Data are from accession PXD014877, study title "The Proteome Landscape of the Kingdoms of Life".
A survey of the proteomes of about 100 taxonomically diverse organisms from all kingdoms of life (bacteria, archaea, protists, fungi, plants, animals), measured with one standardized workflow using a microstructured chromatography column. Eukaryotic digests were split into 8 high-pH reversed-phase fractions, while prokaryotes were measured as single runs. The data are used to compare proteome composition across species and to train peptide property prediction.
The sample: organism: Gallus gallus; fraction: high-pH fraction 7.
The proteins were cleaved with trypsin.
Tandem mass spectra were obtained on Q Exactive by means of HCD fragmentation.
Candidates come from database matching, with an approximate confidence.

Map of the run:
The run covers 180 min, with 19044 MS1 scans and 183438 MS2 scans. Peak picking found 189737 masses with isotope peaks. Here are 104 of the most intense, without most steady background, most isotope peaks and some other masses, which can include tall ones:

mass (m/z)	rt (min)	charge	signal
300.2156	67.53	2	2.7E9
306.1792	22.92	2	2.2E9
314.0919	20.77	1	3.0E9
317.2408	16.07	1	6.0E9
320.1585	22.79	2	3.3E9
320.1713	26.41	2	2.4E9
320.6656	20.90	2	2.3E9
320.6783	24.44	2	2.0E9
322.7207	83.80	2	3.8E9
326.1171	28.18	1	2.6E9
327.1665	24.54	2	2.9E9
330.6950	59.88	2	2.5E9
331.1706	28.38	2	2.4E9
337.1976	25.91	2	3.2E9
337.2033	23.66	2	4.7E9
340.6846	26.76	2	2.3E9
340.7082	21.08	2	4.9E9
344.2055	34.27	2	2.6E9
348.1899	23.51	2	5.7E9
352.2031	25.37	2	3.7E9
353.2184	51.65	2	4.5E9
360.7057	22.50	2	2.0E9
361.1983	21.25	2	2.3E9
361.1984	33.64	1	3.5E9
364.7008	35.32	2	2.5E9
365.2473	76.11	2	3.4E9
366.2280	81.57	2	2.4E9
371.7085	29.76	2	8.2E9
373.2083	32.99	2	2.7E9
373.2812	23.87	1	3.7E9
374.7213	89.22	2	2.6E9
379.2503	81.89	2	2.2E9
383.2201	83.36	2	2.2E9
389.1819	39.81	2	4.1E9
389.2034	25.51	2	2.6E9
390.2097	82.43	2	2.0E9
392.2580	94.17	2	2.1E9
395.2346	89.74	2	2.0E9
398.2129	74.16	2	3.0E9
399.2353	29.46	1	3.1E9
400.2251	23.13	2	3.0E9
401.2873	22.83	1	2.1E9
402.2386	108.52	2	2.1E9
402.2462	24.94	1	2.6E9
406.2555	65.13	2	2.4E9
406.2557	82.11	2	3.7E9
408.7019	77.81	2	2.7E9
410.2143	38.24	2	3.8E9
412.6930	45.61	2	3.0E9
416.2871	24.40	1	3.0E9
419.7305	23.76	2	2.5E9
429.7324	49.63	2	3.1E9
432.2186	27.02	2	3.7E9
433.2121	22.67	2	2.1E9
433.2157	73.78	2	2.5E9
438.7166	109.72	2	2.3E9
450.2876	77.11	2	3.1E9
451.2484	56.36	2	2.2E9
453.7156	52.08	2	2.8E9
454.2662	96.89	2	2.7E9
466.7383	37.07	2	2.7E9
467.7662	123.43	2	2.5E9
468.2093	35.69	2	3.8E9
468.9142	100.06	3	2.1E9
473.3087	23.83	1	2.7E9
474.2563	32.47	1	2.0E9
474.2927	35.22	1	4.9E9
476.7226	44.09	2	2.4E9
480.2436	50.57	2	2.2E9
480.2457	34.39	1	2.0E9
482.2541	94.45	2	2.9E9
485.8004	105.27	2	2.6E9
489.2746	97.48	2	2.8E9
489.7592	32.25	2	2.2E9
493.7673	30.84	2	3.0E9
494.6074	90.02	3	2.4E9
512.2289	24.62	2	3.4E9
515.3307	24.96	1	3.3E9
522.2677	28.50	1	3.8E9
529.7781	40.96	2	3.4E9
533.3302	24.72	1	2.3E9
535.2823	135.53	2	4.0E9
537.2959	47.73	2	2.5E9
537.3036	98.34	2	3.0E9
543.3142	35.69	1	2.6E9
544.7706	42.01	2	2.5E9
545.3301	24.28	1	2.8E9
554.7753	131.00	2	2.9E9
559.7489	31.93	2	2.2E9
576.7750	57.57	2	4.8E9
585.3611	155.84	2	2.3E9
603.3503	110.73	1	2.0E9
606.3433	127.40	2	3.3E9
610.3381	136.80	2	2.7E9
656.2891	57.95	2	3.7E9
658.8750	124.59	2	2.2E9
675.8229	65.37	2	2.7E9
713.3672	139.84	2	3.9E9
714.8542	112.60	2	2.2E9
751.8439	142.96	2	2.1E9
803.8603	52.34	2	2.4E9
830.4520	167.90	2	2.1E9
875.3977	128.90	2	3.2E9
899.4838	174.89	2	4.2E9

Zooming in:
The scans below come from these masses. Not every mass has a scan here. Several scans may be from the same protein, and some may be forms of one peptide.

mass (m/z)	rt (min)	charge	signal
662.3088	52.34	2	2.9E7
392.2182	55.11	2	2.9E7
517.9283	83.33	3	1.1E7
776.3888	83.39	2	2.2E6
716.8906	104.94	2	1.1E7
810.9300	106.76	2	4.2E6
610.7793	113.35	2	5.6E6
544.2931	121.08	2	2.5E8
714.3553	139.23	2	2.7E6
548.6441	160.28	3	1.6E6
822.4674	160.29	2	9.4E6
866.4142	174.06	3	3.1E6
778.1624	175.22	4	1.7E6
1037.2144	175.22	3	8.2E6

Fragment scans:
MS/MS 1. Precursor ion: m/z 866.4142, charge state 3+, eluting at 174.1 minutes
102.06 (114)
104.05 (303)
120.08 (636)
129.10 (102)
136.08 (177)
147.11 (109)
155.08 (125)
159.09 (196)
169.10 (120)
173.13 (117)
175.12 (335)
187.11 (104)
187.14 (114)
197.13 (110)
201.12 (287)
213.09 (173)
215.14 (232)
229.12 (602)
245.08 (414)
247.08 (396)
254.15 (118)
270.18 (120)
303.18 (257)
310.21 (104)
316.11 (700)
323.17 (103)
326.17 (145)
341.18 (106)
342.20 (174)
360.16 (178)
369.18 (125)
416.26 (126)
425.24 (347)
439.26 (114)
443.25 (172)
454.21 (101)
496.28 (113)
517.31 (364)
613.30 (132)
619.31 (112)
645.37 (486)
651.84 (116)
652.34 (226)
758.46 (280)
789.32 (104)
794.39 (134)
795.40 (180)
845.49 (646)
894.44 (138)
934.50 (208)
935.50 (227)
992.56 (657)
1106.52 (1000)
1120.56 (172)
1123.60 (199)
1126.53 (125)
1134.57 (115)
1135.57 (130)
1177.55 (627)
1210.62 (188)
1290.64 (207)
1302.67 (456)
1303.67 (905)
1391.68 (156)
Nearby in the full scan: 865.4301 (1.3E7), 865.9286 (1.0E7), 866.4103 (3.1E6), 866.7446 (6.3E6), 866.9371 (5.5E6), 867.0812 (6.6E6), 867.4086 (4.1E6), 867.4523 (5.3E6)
Assignment: MDLPGVSIADDGDTSMFSLQTIQR (almost certain, 99%)
From: pre-rRNA 2'-O-ribose RNA methyltransferase FTSJ3 (FTSJ3, Q5ZKM1)
Annotated peaks:
imm. M	104.05
imm. F	120.08
y1	175.12
b2	247.08
int(PGV)	254.15
y2	303.18
int(DLP)	326.17
int(PGVS)	341.18
b3	360.16
y3	416.26
y4	517.31
b6	613.30
y5	645.37
y6	758.46
b8-H2O	795.40
y7	845.49
y8	992.56
y9	1123.60
y10	1210.62

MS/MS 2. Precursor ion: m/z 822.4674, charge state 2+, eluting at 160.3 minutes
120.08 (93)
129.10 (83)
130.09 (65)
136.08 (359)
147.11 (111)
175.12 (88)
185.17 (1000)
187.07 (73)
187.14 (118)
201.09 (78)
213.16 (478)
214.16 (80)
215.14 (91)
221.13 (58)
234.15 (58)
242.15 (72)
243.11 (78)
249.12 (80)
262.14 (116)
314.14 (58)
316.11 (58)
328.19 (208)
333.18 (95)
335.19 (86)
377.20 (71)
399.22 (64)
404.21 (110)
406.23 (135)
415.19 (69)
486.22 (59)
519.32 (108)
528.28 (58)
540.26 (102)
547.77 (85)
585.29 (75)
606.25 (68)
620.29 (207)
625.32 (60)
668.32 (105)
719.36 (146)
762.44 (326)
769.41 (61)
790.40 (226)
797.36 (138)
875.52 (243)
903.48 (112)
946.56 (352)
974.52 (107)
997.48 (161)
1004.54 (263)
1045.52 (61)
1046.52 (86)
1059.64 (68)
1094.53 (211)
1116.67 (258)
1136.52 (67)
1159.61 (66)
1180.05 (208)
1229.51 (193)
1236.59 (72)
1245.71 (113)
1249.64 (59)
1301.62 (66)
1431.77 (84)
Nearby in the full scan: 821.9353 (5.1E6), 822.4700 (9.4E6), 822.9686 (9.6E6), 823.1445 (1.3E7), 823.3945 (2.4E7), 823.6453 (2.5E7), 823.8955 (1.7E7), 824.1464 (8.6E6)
Assignment: VLDAEGLALGSVIATSK (almost certain, 99%)
From: pre-rRNA 2'-O-ribose RNA methyltransferase FTSJ3 (FTSJ3, Q5ZKM1)
Annotated peaks:
y1-H2O	129.10
y1-NH3	130.09
y1	147.11
a2	185.17
int(DA)	187.07
int(AE)	201.09
b2	213.16
y2	234.15
int(GLA)	242.15
int(DAE)	316.11
b3	328.19
y3	335.19
b4	399.22
y4	406.23
y5	519.32
b6	585.29
y8	762.44
b8	769.41
y9	875.52
y10	946.56
y11	1059.64
y12	1116.67
y13	1245.71
y15	1431.77

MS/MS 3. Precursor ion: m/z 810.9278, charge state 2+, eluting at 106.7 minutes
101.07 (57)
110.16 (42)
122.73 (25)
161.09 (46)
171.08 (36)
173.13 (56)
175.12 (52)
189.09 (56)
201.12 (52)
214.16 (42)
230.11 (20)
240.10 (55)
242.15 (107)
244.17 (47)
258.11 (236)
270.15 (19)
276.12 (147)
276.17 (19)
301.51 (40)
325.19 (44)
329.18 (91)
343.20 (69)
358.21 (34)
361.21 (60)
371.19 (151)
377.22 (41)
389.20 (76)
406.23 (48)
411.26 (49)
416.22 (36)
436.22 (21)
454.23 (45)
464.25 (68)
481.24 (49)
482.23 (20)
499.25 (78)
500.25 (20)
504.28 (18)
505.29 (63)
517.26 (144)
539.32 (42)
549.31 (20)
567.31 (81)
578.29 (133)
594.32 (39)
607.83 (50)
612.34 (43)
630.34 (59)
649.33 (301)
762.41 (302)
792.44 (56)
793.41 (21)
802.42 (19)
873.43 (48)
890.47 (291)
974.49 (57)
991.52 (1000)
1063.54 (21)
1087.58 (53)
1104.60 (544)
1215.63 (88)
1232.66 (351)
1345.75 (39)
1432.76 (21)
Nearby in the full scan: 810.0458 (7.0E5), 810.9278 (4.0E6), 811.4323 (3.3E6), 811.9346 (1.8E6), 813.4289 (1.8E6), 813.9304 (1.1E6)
Assignment: TSSLQITQLANSTTR (almost certain, 99%)
From: Hydroxyacyl-coenzyme A dehydrogenase, mitochondrial (HADH, A0A8V0XIM8)
Annotated peaks:
imm. Q	101.07
a2	161.09
b2-H2O	171.08
int(SL-CO)	173.13
y1	175.12
b2	189.09
int(SL)	201.12
int(LQ-CO)	214.16
int(TQ)	230.11
int(LQ)	242.15
b3-H2O	258.11
b3	276.12
y2	276.17
int(QIT-H2O)	325.19
int(SLQ)	329.18
int(QIT)	343.20
a4	361.21
b4-H2O	371.19
y3	377.22
b4	389.20
int(SSLQ)	416.22
y4	464.25
b5-H2O	499.25
b5	517.26
y5	578.29
y11-H2O++	607.83
b6-H2O	612.34
b6	630.34
y6	649.33
y7	762.41
p-NH3++	802.42
y8-NH3	873.43
y8	890.47
y9-NH3	974.49
y9	991.52
y10-NH3	1087.58
y10	1104.60
y11-NH3	1215.63
y11	1232.66
y12	1345.75
y13	1432.76

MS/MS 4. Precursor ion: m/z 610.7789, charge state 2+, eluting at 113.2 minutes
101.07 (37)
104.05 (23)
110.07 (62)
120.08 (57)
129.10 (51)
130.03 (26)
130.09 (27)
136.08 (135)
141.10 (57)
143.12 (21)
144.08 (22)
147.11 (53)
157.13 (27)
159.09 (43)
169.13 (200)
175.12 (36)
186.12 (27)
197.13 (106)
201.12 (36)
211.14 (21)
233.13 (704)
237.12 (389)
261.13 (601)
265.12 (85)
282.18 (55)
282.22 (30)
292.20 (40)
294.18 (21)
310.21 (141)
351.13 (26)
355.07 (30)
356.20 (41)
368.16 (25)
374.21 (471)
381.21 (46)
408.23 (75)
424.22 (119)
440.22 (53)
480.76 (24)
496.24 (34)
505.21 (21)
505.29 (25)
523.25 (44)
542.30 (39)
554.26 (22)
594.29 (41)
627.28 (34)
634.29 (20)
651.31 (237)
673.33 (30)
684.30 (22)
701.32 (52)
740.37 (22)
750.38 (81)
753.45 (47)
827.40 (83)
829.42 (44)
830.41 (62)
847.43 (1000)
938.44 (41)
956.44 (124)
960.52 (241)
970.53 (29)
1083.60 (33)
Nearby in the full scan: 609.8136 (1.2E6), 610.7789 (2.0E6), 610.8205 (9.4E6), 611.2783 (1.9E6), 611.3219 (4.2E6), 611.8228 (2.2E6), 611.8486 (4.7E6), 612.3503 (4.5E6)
Assignment: TYESLMDFSK (almost certain, 98%)
From: Hydroxyacyl-coenzyme A dehydrogenase, mitochondrial (HADH, A0A8V0XIM8)
Annotated peaks:
imm. M	104.05
imm. F	120.08
y1-H2O	129.10
y1-NH3	130.09
imm. Y	136.08
y1	147.11
a2	237.12
b2	265.12
y3	381.21
y4	496.24
y5	627.28
y6	740.37
y7	827.40
y8-H2O	938.44
y8	956.44

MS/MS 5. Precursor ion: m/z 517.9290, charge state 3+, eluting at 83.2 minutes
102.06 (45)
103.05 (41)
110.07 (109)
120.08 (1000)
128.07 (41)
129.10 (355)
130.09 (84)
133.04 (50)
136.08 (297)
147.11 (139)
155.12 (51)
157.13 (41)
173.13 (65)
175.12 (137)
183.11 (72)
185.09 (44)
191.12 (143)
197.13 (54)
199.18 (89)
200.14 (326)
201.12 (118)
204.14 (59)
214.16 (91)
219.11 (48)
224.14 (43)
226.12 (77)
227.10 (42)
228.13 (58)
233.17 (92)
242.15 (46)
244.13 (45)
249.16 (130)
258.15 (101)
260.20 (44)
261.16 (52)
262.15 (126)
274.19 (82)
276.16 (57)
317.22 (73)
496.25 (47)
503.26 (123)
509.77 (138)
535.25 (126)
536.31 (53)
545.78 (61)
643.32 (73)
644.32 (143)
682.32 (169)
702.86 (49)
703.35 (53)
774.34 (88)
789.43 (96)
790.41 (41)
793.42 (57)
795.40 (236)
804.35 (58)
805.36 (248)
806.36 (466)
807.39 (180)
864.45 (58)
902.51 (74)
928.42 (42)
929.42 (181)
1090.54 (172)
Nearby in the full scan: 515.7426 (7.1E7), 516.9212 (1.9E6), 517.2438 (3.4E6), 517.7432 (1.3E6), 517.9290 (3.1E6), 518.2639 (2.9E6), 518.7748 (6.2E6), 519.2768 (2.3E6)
Assignment: FADKPEAGAEFIEK (almost certain, 99%)
From: Hydroxyacyl-coenzyme A dehydrogenase, mitochondrial (HADH, A0A8V0XIM8)
Annotated peaks:
imm. E	102.06
imm. F	120.08
y1-H2O	129.10
y1-NH3	130.09
y1	147.11
a2	191.12
b2	219.11
y2-H2O	258.15
y2	276.16
y4	536.31
y10++	545.78
y13++	702.86
y7	793.42
y8	864.45
y10	1090.54

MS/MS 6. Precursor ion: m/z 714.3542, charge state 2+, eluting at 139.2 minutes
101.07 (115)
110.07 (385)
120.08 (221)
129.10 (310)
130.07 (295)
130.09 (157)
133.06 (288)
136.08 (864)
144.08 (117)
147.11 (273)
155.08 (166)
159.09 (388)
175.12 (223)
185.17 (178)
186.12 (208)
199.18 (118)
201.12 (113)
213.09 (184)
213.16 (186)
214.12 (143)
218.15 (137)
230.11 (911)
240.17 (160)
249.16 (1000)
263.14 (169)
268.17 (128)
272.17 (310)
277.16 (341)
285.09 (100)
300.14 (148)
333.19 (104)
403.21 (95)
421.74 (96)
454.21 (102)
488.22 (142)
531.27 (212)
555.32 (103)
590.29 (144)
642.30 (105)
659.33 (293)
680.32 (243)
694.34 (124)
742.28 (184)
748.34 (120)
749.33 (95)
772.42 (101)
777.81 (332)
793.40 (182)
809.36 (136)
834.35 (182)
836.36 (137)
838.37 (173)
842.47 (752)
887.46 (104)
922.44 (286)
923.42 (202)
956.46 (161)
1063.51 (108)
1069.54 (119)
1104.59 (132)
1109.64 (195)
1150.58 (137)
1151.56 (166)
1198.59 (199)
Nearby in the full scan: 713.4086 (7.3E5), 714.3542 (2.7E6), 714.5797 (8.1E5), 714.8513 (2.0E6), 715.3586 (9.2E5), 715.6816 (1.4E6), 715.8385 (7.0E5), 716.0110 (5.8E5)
Assignment: YIIDGWHAIEPN (almost certain, 99%)
From: Hydroxyacyl-coenzyme A dehydrogenase, mitochondrial (HADH, A0A8V0XIM8)
Annotated peaks:
imm. H	110.07
y1	133.06
imm. Y	136.08
imm. W	159.09
y2-NH3	213.09
y2	230.11
a2	249.16
b2	277.16
b8	956.46
b9	1069.54
y10	1151.56
b10	1198.59

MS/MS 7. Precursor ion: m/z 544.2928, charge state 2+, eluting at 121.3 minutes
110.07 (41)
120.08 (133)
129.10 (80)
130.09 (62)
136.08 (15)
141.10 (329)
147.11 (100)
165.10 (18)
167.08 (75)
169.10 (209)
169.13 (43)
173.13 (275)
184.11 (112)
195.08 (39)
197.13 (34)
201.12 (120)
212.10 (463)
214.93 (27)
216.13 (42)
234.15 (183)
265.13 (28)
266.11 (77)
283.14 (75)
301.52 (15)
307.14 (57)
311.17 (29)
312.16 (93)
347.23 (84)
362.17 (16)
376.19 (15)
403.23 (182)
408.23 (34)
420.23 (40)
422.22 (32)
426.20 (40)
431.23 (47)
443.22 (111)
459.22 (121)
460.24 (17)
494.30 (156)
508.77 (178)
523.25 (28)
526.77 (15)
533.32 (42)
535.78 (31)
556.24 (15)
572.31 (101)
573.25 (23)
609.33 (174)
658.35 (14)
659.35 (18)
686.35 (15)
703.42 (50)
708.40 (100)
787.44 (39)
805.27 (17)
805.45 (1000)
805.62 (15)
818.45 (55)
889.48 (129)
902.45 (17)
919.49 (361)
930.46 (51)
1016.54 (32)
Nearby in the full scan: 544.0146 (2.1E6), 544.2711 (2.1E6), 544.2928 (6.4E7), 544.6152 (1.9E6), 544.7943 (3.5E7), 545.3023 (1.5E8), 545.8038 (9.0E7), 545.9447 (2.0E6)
Assignment: APNPVDFLSK (almost certain, 99%)
From: pre-rRNA 2'-O-ribose RNA methyltransferase FTSJ3 (FTSJ3, Q5ZKM1)
Annotated peaks:
imm. F	120.08
y1-H2O	129.10
y1-NH3	130.09
a2	141.10
y1	147.11
b2	169.10
int(PV-CO)	169.13
int(LS-CO)	173.13
int(PN-CO)	184.11
int(PV)	197.13
int(LS)	201.12
int(PN)	212.10
y2-H2O	216.13
y2	234.15
b3-H2O	265.13
b3-NH3	266.11
b3	283.14
int(NPV)	311.17
int(PVD)	312.16
y3	347.23
int(VDF)	362.17
int(DFL)	376.19
y7++	403.23
int(PNPV)	408.23
int(NPVD)	426.20
int(PVDF)	459.22
y4	494.30
y9++	508.77
int(PNPVD)	523.25
p-NH3++	535.78
int(PVDFL)	572.31
y5	609.33
int(PVDFLS)	659.35
y6	708.40
y7-H2O	787.44
y7	805.45
y8-NH3	902.45
y8	919.49
y9	1016.54

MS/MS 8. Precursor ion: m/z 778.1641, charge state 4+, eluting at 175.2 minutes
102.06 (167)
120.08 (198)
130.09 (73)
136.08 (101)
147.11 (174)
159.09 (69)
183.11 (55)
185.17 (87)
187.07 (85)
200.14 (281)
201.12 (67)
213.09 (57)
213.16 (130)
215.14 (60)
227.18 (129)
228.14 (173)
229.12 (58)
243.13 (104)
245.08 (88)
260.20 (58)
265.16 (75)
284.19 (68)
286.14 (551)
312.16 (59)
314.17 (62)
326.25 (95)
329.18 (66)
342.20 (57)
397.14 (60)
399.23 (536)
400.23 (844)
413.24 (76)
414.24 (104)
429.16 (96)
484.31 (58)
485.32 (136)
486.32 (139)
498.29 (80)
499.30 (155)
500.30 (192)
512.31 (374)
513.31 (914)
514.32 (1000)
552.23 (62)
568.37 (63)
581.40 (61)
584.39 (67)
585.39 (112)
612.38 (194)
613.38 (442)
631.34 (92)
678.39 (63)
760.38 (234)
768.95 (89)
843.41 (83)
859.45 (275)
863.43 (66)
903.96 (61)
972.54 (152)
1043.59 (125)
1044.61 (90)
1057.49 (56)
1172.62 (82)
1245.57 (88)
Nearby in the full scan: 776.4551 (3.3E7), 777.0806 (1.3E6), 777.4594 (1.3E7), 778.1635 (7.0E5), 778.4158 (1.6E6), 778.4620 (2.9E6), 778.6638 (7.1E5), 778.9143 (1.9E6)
Assignment: NLTTSTDAVAVVHSTDLVIEAIVENQEIK (highly likely, 90%)
From: Hydroxyacyl-coenzyme A dehydrogenase, mitochondrial (HADH, A0A8V0XIM8)
Annotated peaks:
imm. E	102.06
y1-NH3	130.09
y1	147.11
a2	200.14
b2	228.14
y2	260.20
b3-NH3	312.16
b3	329.18
y5	631.34
y6	760.38
y7	859.45
b17++	863.43
b18-H2O++	903.96
y8	972.54
y9	1043.59
b12	1172.62

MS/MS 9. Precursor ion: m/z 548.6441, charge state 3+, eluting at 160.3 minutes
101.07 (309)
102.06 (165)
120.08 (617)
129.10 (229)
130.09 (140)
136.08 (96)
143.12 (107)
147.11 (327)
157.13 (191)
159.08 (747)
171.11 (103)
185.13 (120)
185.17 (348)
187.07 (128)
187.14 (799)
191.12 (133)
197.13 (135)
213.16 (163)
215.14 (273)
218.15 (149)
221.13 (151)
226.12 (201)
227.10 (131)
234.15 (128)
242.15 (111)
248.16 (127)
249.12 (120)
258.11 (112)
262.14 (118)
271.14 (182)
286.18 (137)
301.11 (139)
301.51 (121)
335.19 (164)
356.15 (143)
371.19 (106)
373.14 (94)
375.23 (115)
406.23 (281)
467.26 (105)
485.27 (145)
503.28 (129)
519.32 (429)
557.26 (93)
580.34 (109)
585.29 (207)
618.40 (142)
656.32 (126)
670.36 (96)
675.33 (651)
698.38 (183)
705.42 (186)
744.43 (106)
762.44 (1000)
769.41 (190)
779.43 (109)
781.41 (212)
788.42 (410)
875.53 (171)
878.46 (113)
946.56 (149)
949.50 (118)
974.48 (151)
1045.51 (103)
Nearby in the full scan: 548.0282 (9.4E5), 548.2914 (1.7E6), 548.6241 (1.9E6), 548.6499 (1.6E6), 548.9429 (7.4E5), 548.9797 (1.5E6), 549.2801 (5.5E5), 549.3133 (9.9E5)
The same neutral mass as scan 2, at another charge and at about the same time. Shared peaks include scan 2's y1, y2, y3, y4, y5, y8, y9 and y10.
Assignment: VLDAEGLALGSVIATSK (almost certain, 99%)
From: pre-rRNA 2'-O-ribose RNA methyltransferase FTSJ3 (FTSJ3, Q5ZKM1)
Annotated peaks:
imm. E	102.06
y1-H2O	129.10
y1-NH3	130.09
y1	147.11
a2	185.17
b2	213.16
y2	234.15
int(GLA)	242.15
int(AEG)	258.11
int(IAT)	286.18
y3	335.19
int(AEGL)	371.19
int(DAEG)	373.14
y4	406.23
y5	519.32
b6	585.29
b7	698.38
y7	705.42
y8-H2O	744.43
y8	762.44
b8	769.41
y9	875.53
y10	946.56

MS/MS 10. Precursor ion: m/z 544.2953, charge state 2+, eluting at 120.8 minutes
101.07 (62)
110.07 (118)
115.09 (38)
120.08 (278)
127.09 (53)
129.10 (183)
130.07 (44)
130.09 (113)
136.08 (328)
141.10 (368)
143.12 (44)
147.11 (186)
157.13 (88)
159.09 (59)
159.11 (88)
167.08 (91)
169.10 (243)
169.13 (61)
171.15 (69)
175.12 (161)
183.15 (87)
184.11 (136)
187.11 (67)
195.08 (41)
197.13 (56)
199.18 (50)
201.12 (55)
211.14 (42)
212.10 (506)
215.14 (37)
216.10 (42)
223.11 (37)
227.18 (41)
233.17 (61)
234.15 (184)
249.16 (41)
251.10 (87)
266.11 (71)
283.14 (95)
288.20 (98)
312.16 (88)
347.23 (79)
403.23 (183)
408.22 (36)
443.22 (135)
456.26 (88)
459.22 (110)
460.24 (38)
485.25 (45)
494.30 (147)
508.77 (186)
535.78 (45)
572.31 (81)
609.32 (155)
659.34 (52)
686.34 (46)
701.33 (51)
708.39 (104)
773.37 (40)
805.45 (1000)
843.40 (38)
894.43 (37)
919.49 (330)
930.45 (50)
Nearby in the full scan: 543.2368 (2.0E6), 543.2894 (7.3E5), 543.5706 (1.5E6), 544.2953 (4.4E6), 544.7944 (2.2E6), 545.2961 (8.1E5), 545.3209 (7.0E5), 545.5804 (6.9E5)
The same precursor as scan 7. Shared peaks include that scan's y3, y4, y5, y6, y7, y7++, y8 and y9++.
Assignment: APNPVDFLSK (almost certain, 99%)
From: pre-rRNA 2'-O-ribose RNA methyltransferase FTSJ3 (FTSJ3, Q5ZKM1)
Annotated peaks:
imm. F	120.08
y1-H2O	129.10
y1-NH3	130.09
a2	141.10
y1	147.11
b2	169.10
int(PV-CO)	169.13
int(PN-CO)	184.11
int(PV)	197.13
int(LS)	201.12
int(PN)	212.10
y2	234.15
b3-NH3	266.11
b3	283.14
int(PVD)	312.16
y3	347.23
y7++	403.23
int(PVDF)	459.22
y4	494.30
y9++	508.77
p-NH3++	535.78
int(PVDFL)	572.31
y5	609.32
int(PVDFLS)	659.34
y6	708.39
y7	805.45
y8	919.49

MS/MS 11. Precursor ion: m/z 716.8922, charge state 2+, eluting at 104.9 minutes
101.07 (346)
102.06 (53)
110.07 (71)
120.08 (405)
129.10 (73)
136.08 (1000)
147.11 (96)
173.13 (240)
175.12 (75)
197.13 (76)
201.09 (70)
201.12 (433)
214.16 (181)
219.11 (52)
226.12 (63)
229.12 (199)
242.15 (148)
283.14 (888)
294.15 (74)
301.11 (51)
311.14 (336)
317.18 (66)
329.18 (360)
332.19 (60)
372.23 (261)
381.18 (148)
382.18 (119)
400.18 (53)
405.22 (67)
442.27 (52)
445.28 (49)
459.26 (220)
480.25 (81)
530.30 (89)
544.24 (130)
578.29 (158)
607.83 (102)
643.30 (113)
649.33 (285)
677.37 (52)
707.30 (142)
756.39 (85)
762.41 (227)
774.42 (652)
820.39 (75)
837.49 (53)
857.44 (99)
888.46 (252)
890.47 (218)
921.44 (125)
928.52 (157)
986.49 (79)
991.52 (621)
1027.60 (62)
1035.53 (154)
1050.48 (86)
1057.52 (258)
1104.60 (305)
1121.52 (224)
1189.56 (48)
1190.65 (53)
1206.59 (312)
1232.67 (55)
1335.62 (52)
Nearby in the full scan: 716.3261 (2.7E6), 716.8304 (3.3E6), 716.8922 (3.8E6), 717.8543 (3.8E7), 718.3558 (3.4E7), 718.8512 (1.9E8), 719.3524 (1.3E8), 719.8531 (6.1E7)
Relative to scan 3, the neutral mass is about 188.07 Da lighter. The peaks in common include that scan's y1, y5, y6, y7, y8, y9 and y10. Shifted by that mass: that scan's b5 to 329.18 (b3 here), b6 to 442.27 (b4 here).
Assignment: SLQITQLANSTTR (almost certain, 99%)
From: Hydroxyacyl-coenzyme A dehydrogenase, mitochondrial (HADH, A0A8V0XIM8)
Annotated peaks:
imm. Q	101.07
a2	173.13
y1	175.12
b2	201.12
b3	329.18
b4	442.27
y5	578.29
y11-H2O++	607.83
y6	649.33
y7	762.41
b8-H2O	837.49
y8	890.47
y9	991.52
y10	1104.60

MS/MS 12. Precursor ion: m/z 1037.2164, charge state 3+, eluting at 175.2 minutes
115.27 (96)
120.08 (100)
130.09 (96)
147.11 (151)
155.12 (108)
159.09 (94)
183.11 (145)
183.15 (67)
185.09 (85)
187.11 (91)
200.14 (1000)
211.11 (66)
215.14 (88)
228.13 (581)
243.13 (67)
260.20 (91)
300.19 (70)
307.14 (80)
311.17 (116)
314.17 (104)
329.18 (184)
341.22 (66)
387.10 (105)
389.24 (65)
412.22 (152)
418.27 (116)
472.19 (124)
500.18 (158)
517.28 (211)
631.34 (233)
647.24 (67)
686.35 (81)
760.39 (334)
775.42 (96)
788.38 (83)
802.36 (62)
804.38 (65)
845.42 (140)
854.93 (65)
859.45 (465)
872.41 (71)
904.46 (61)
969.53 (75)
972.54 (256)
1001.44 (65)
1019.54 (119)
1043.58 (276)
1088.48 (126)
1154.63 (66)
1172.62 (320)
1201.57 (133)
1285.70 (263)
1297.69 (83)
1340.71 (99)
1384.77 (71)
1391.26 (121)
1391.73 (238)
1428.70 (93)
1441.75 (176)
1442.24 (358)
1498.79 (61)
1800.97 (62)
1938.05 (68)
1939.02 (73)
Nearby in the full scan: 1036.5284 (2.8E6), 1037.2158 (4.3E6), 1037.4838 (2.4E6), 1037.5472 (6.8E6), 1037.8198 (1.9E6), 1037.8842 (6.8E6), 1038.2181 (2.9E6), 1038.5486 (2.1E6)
The same neutral mass as scan 8, in a different charge state and at about the same time. Shared peaks include that scan's b12, y1, y2, y5, y6, y7, y8 and y9.
Assignment: NLTTSTDAVAVVHSTDLVIEAIVENQEIK (almost certain, 99%)
From: Hydroxyacyl-coenzyme A dehydrogenase, mitochondrial (HADH, A0A8V0XIM8)
Annotated peaks:
y1-NH3	130.09
y1	147.11
a2	200.14
b2-NH3	211.11
int(LT)	215.14
b2	228.13
int(IE)	243.13
y2	260.20
b3-H2O	311.17
int(IEA)	314.17
b3	329.18
int(AVAV)	341.22
y3	389.24
b4-H2O	412.22
y5	631.34
y6	760.39
b8	804.38
b17-NH3++	854.93
y7	859.45
b18-NH3++	904.46
b19++	969.53
y8	972.54
y9	1043.58
b12	1172.62
y11	1285.70
y25++	1340.71
y12	1384.77
y27++	1441.75
y27++ iso1	1442.24
y16	1800.97

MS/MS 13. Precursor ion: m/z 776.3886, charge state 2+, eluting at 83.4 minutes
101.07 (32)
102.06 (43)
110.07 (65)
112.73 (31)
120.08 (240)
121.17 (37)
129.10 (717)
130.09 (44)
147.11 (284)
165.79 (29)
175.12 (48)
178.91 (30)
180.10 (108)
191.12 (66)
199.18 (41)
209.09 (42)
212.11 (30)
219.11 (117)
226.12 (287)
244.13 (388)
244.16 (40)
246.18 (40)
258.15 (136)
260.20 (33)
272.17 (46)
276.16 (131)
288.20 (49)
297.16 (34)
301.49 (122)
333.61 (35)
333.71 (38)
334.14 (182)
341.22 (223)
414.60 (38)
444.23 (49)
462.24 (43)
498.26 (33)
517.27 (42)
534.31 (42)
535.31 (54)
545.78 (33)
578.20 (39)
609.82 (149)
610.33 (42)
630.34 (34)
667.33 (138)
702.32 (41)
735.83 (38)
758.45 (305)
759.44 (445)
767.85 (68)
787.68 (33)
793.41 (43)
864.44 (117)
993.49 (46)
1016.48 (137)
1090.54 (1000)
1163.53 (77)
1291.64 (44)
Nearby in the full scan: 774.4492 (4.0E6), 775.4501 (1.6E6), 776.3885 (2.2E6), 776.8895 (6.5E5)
Same neutral mass as scan 5, in a different charge state and at about the same time. Shared peaks include scan 5's b2, y1, y2, y7, y8, y10 and y10++.
Assignment: FADKPEAGAEFIEK (almost certain, 99%)
From: Hydroxyacyl-coenzyme A dehydrogenase, mitochondrial (HADH, A0A8V0XIM8)
Annotated peaks:
imm. E	102.06
imm. F	120.08
y1-H2O	129.10
y1-NH3	130.09
y1	147.11
a2	191.12
b2	219.11
int(DK)	244.13
y2-H2O	258.15
y2	276.16
b3	334.14
b4-H2O	444.23
b4	462.24
y10++	545.78
y11++	609.82
y12++	667.33
y7	793.41
y8	864.44
y9	993.49
b10	1016.48
y10	1090.54
b11	1163.53

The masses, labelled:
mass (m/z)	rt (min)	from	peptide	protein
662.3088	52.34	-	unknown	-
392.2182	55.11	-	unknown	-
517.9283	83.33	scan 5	FADKPEAGAEFIEK	HADH
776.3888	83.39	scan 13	FADKPEAGAEFIEK	HADH
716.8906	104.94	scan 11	SLQITQLANSTTR	HADH
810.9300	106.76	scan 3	TSSLQITQLANSTTR	HADH
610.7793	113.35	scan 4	TYESLMDFSK	HADH
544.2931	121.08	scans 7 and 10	APNPVDFLSK	FTSJ3
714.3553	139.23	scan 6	YIIDGWHAIEPN	HADH
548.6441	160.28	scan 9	VLDAEGLALGSVIATSK	FTSJ3
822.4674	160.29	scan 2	VLDAEGLALGSVIATSK	FTSJ3
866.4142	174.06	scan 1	MDLPGVSIADDGDTSMFSLQTIQR	FTSJ3
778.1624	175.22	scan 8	NLTTSTDAVAVVHSTDLVIEAIVENQEIK	HADH
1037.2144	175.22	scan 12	NLTTSTDAVAVVHSTDLVIEAIVENQEIK	HADH

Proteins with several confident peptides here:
- Scans 1, 2, 7, 9 and 10: 3 peptides of pre-rRNA 2'-O-ribose RNA methyltransferase FTSJ3 (FTSJ3, Q5ZKM1). These scans cover residues 260-269, 403-426 and 649-665 of its 832 residues.
- Scans 3, 4, 5, 6, 8, 11, 12 and 13: 6 peptides of Hydroxyacyl-coenzyme A dehydrogenase, mitochondrial (HADH, A0A8V0XIM8). These scans cover residues 150-163, 167-195, 216-230, 261-270 and 340-351 of its 382 residues.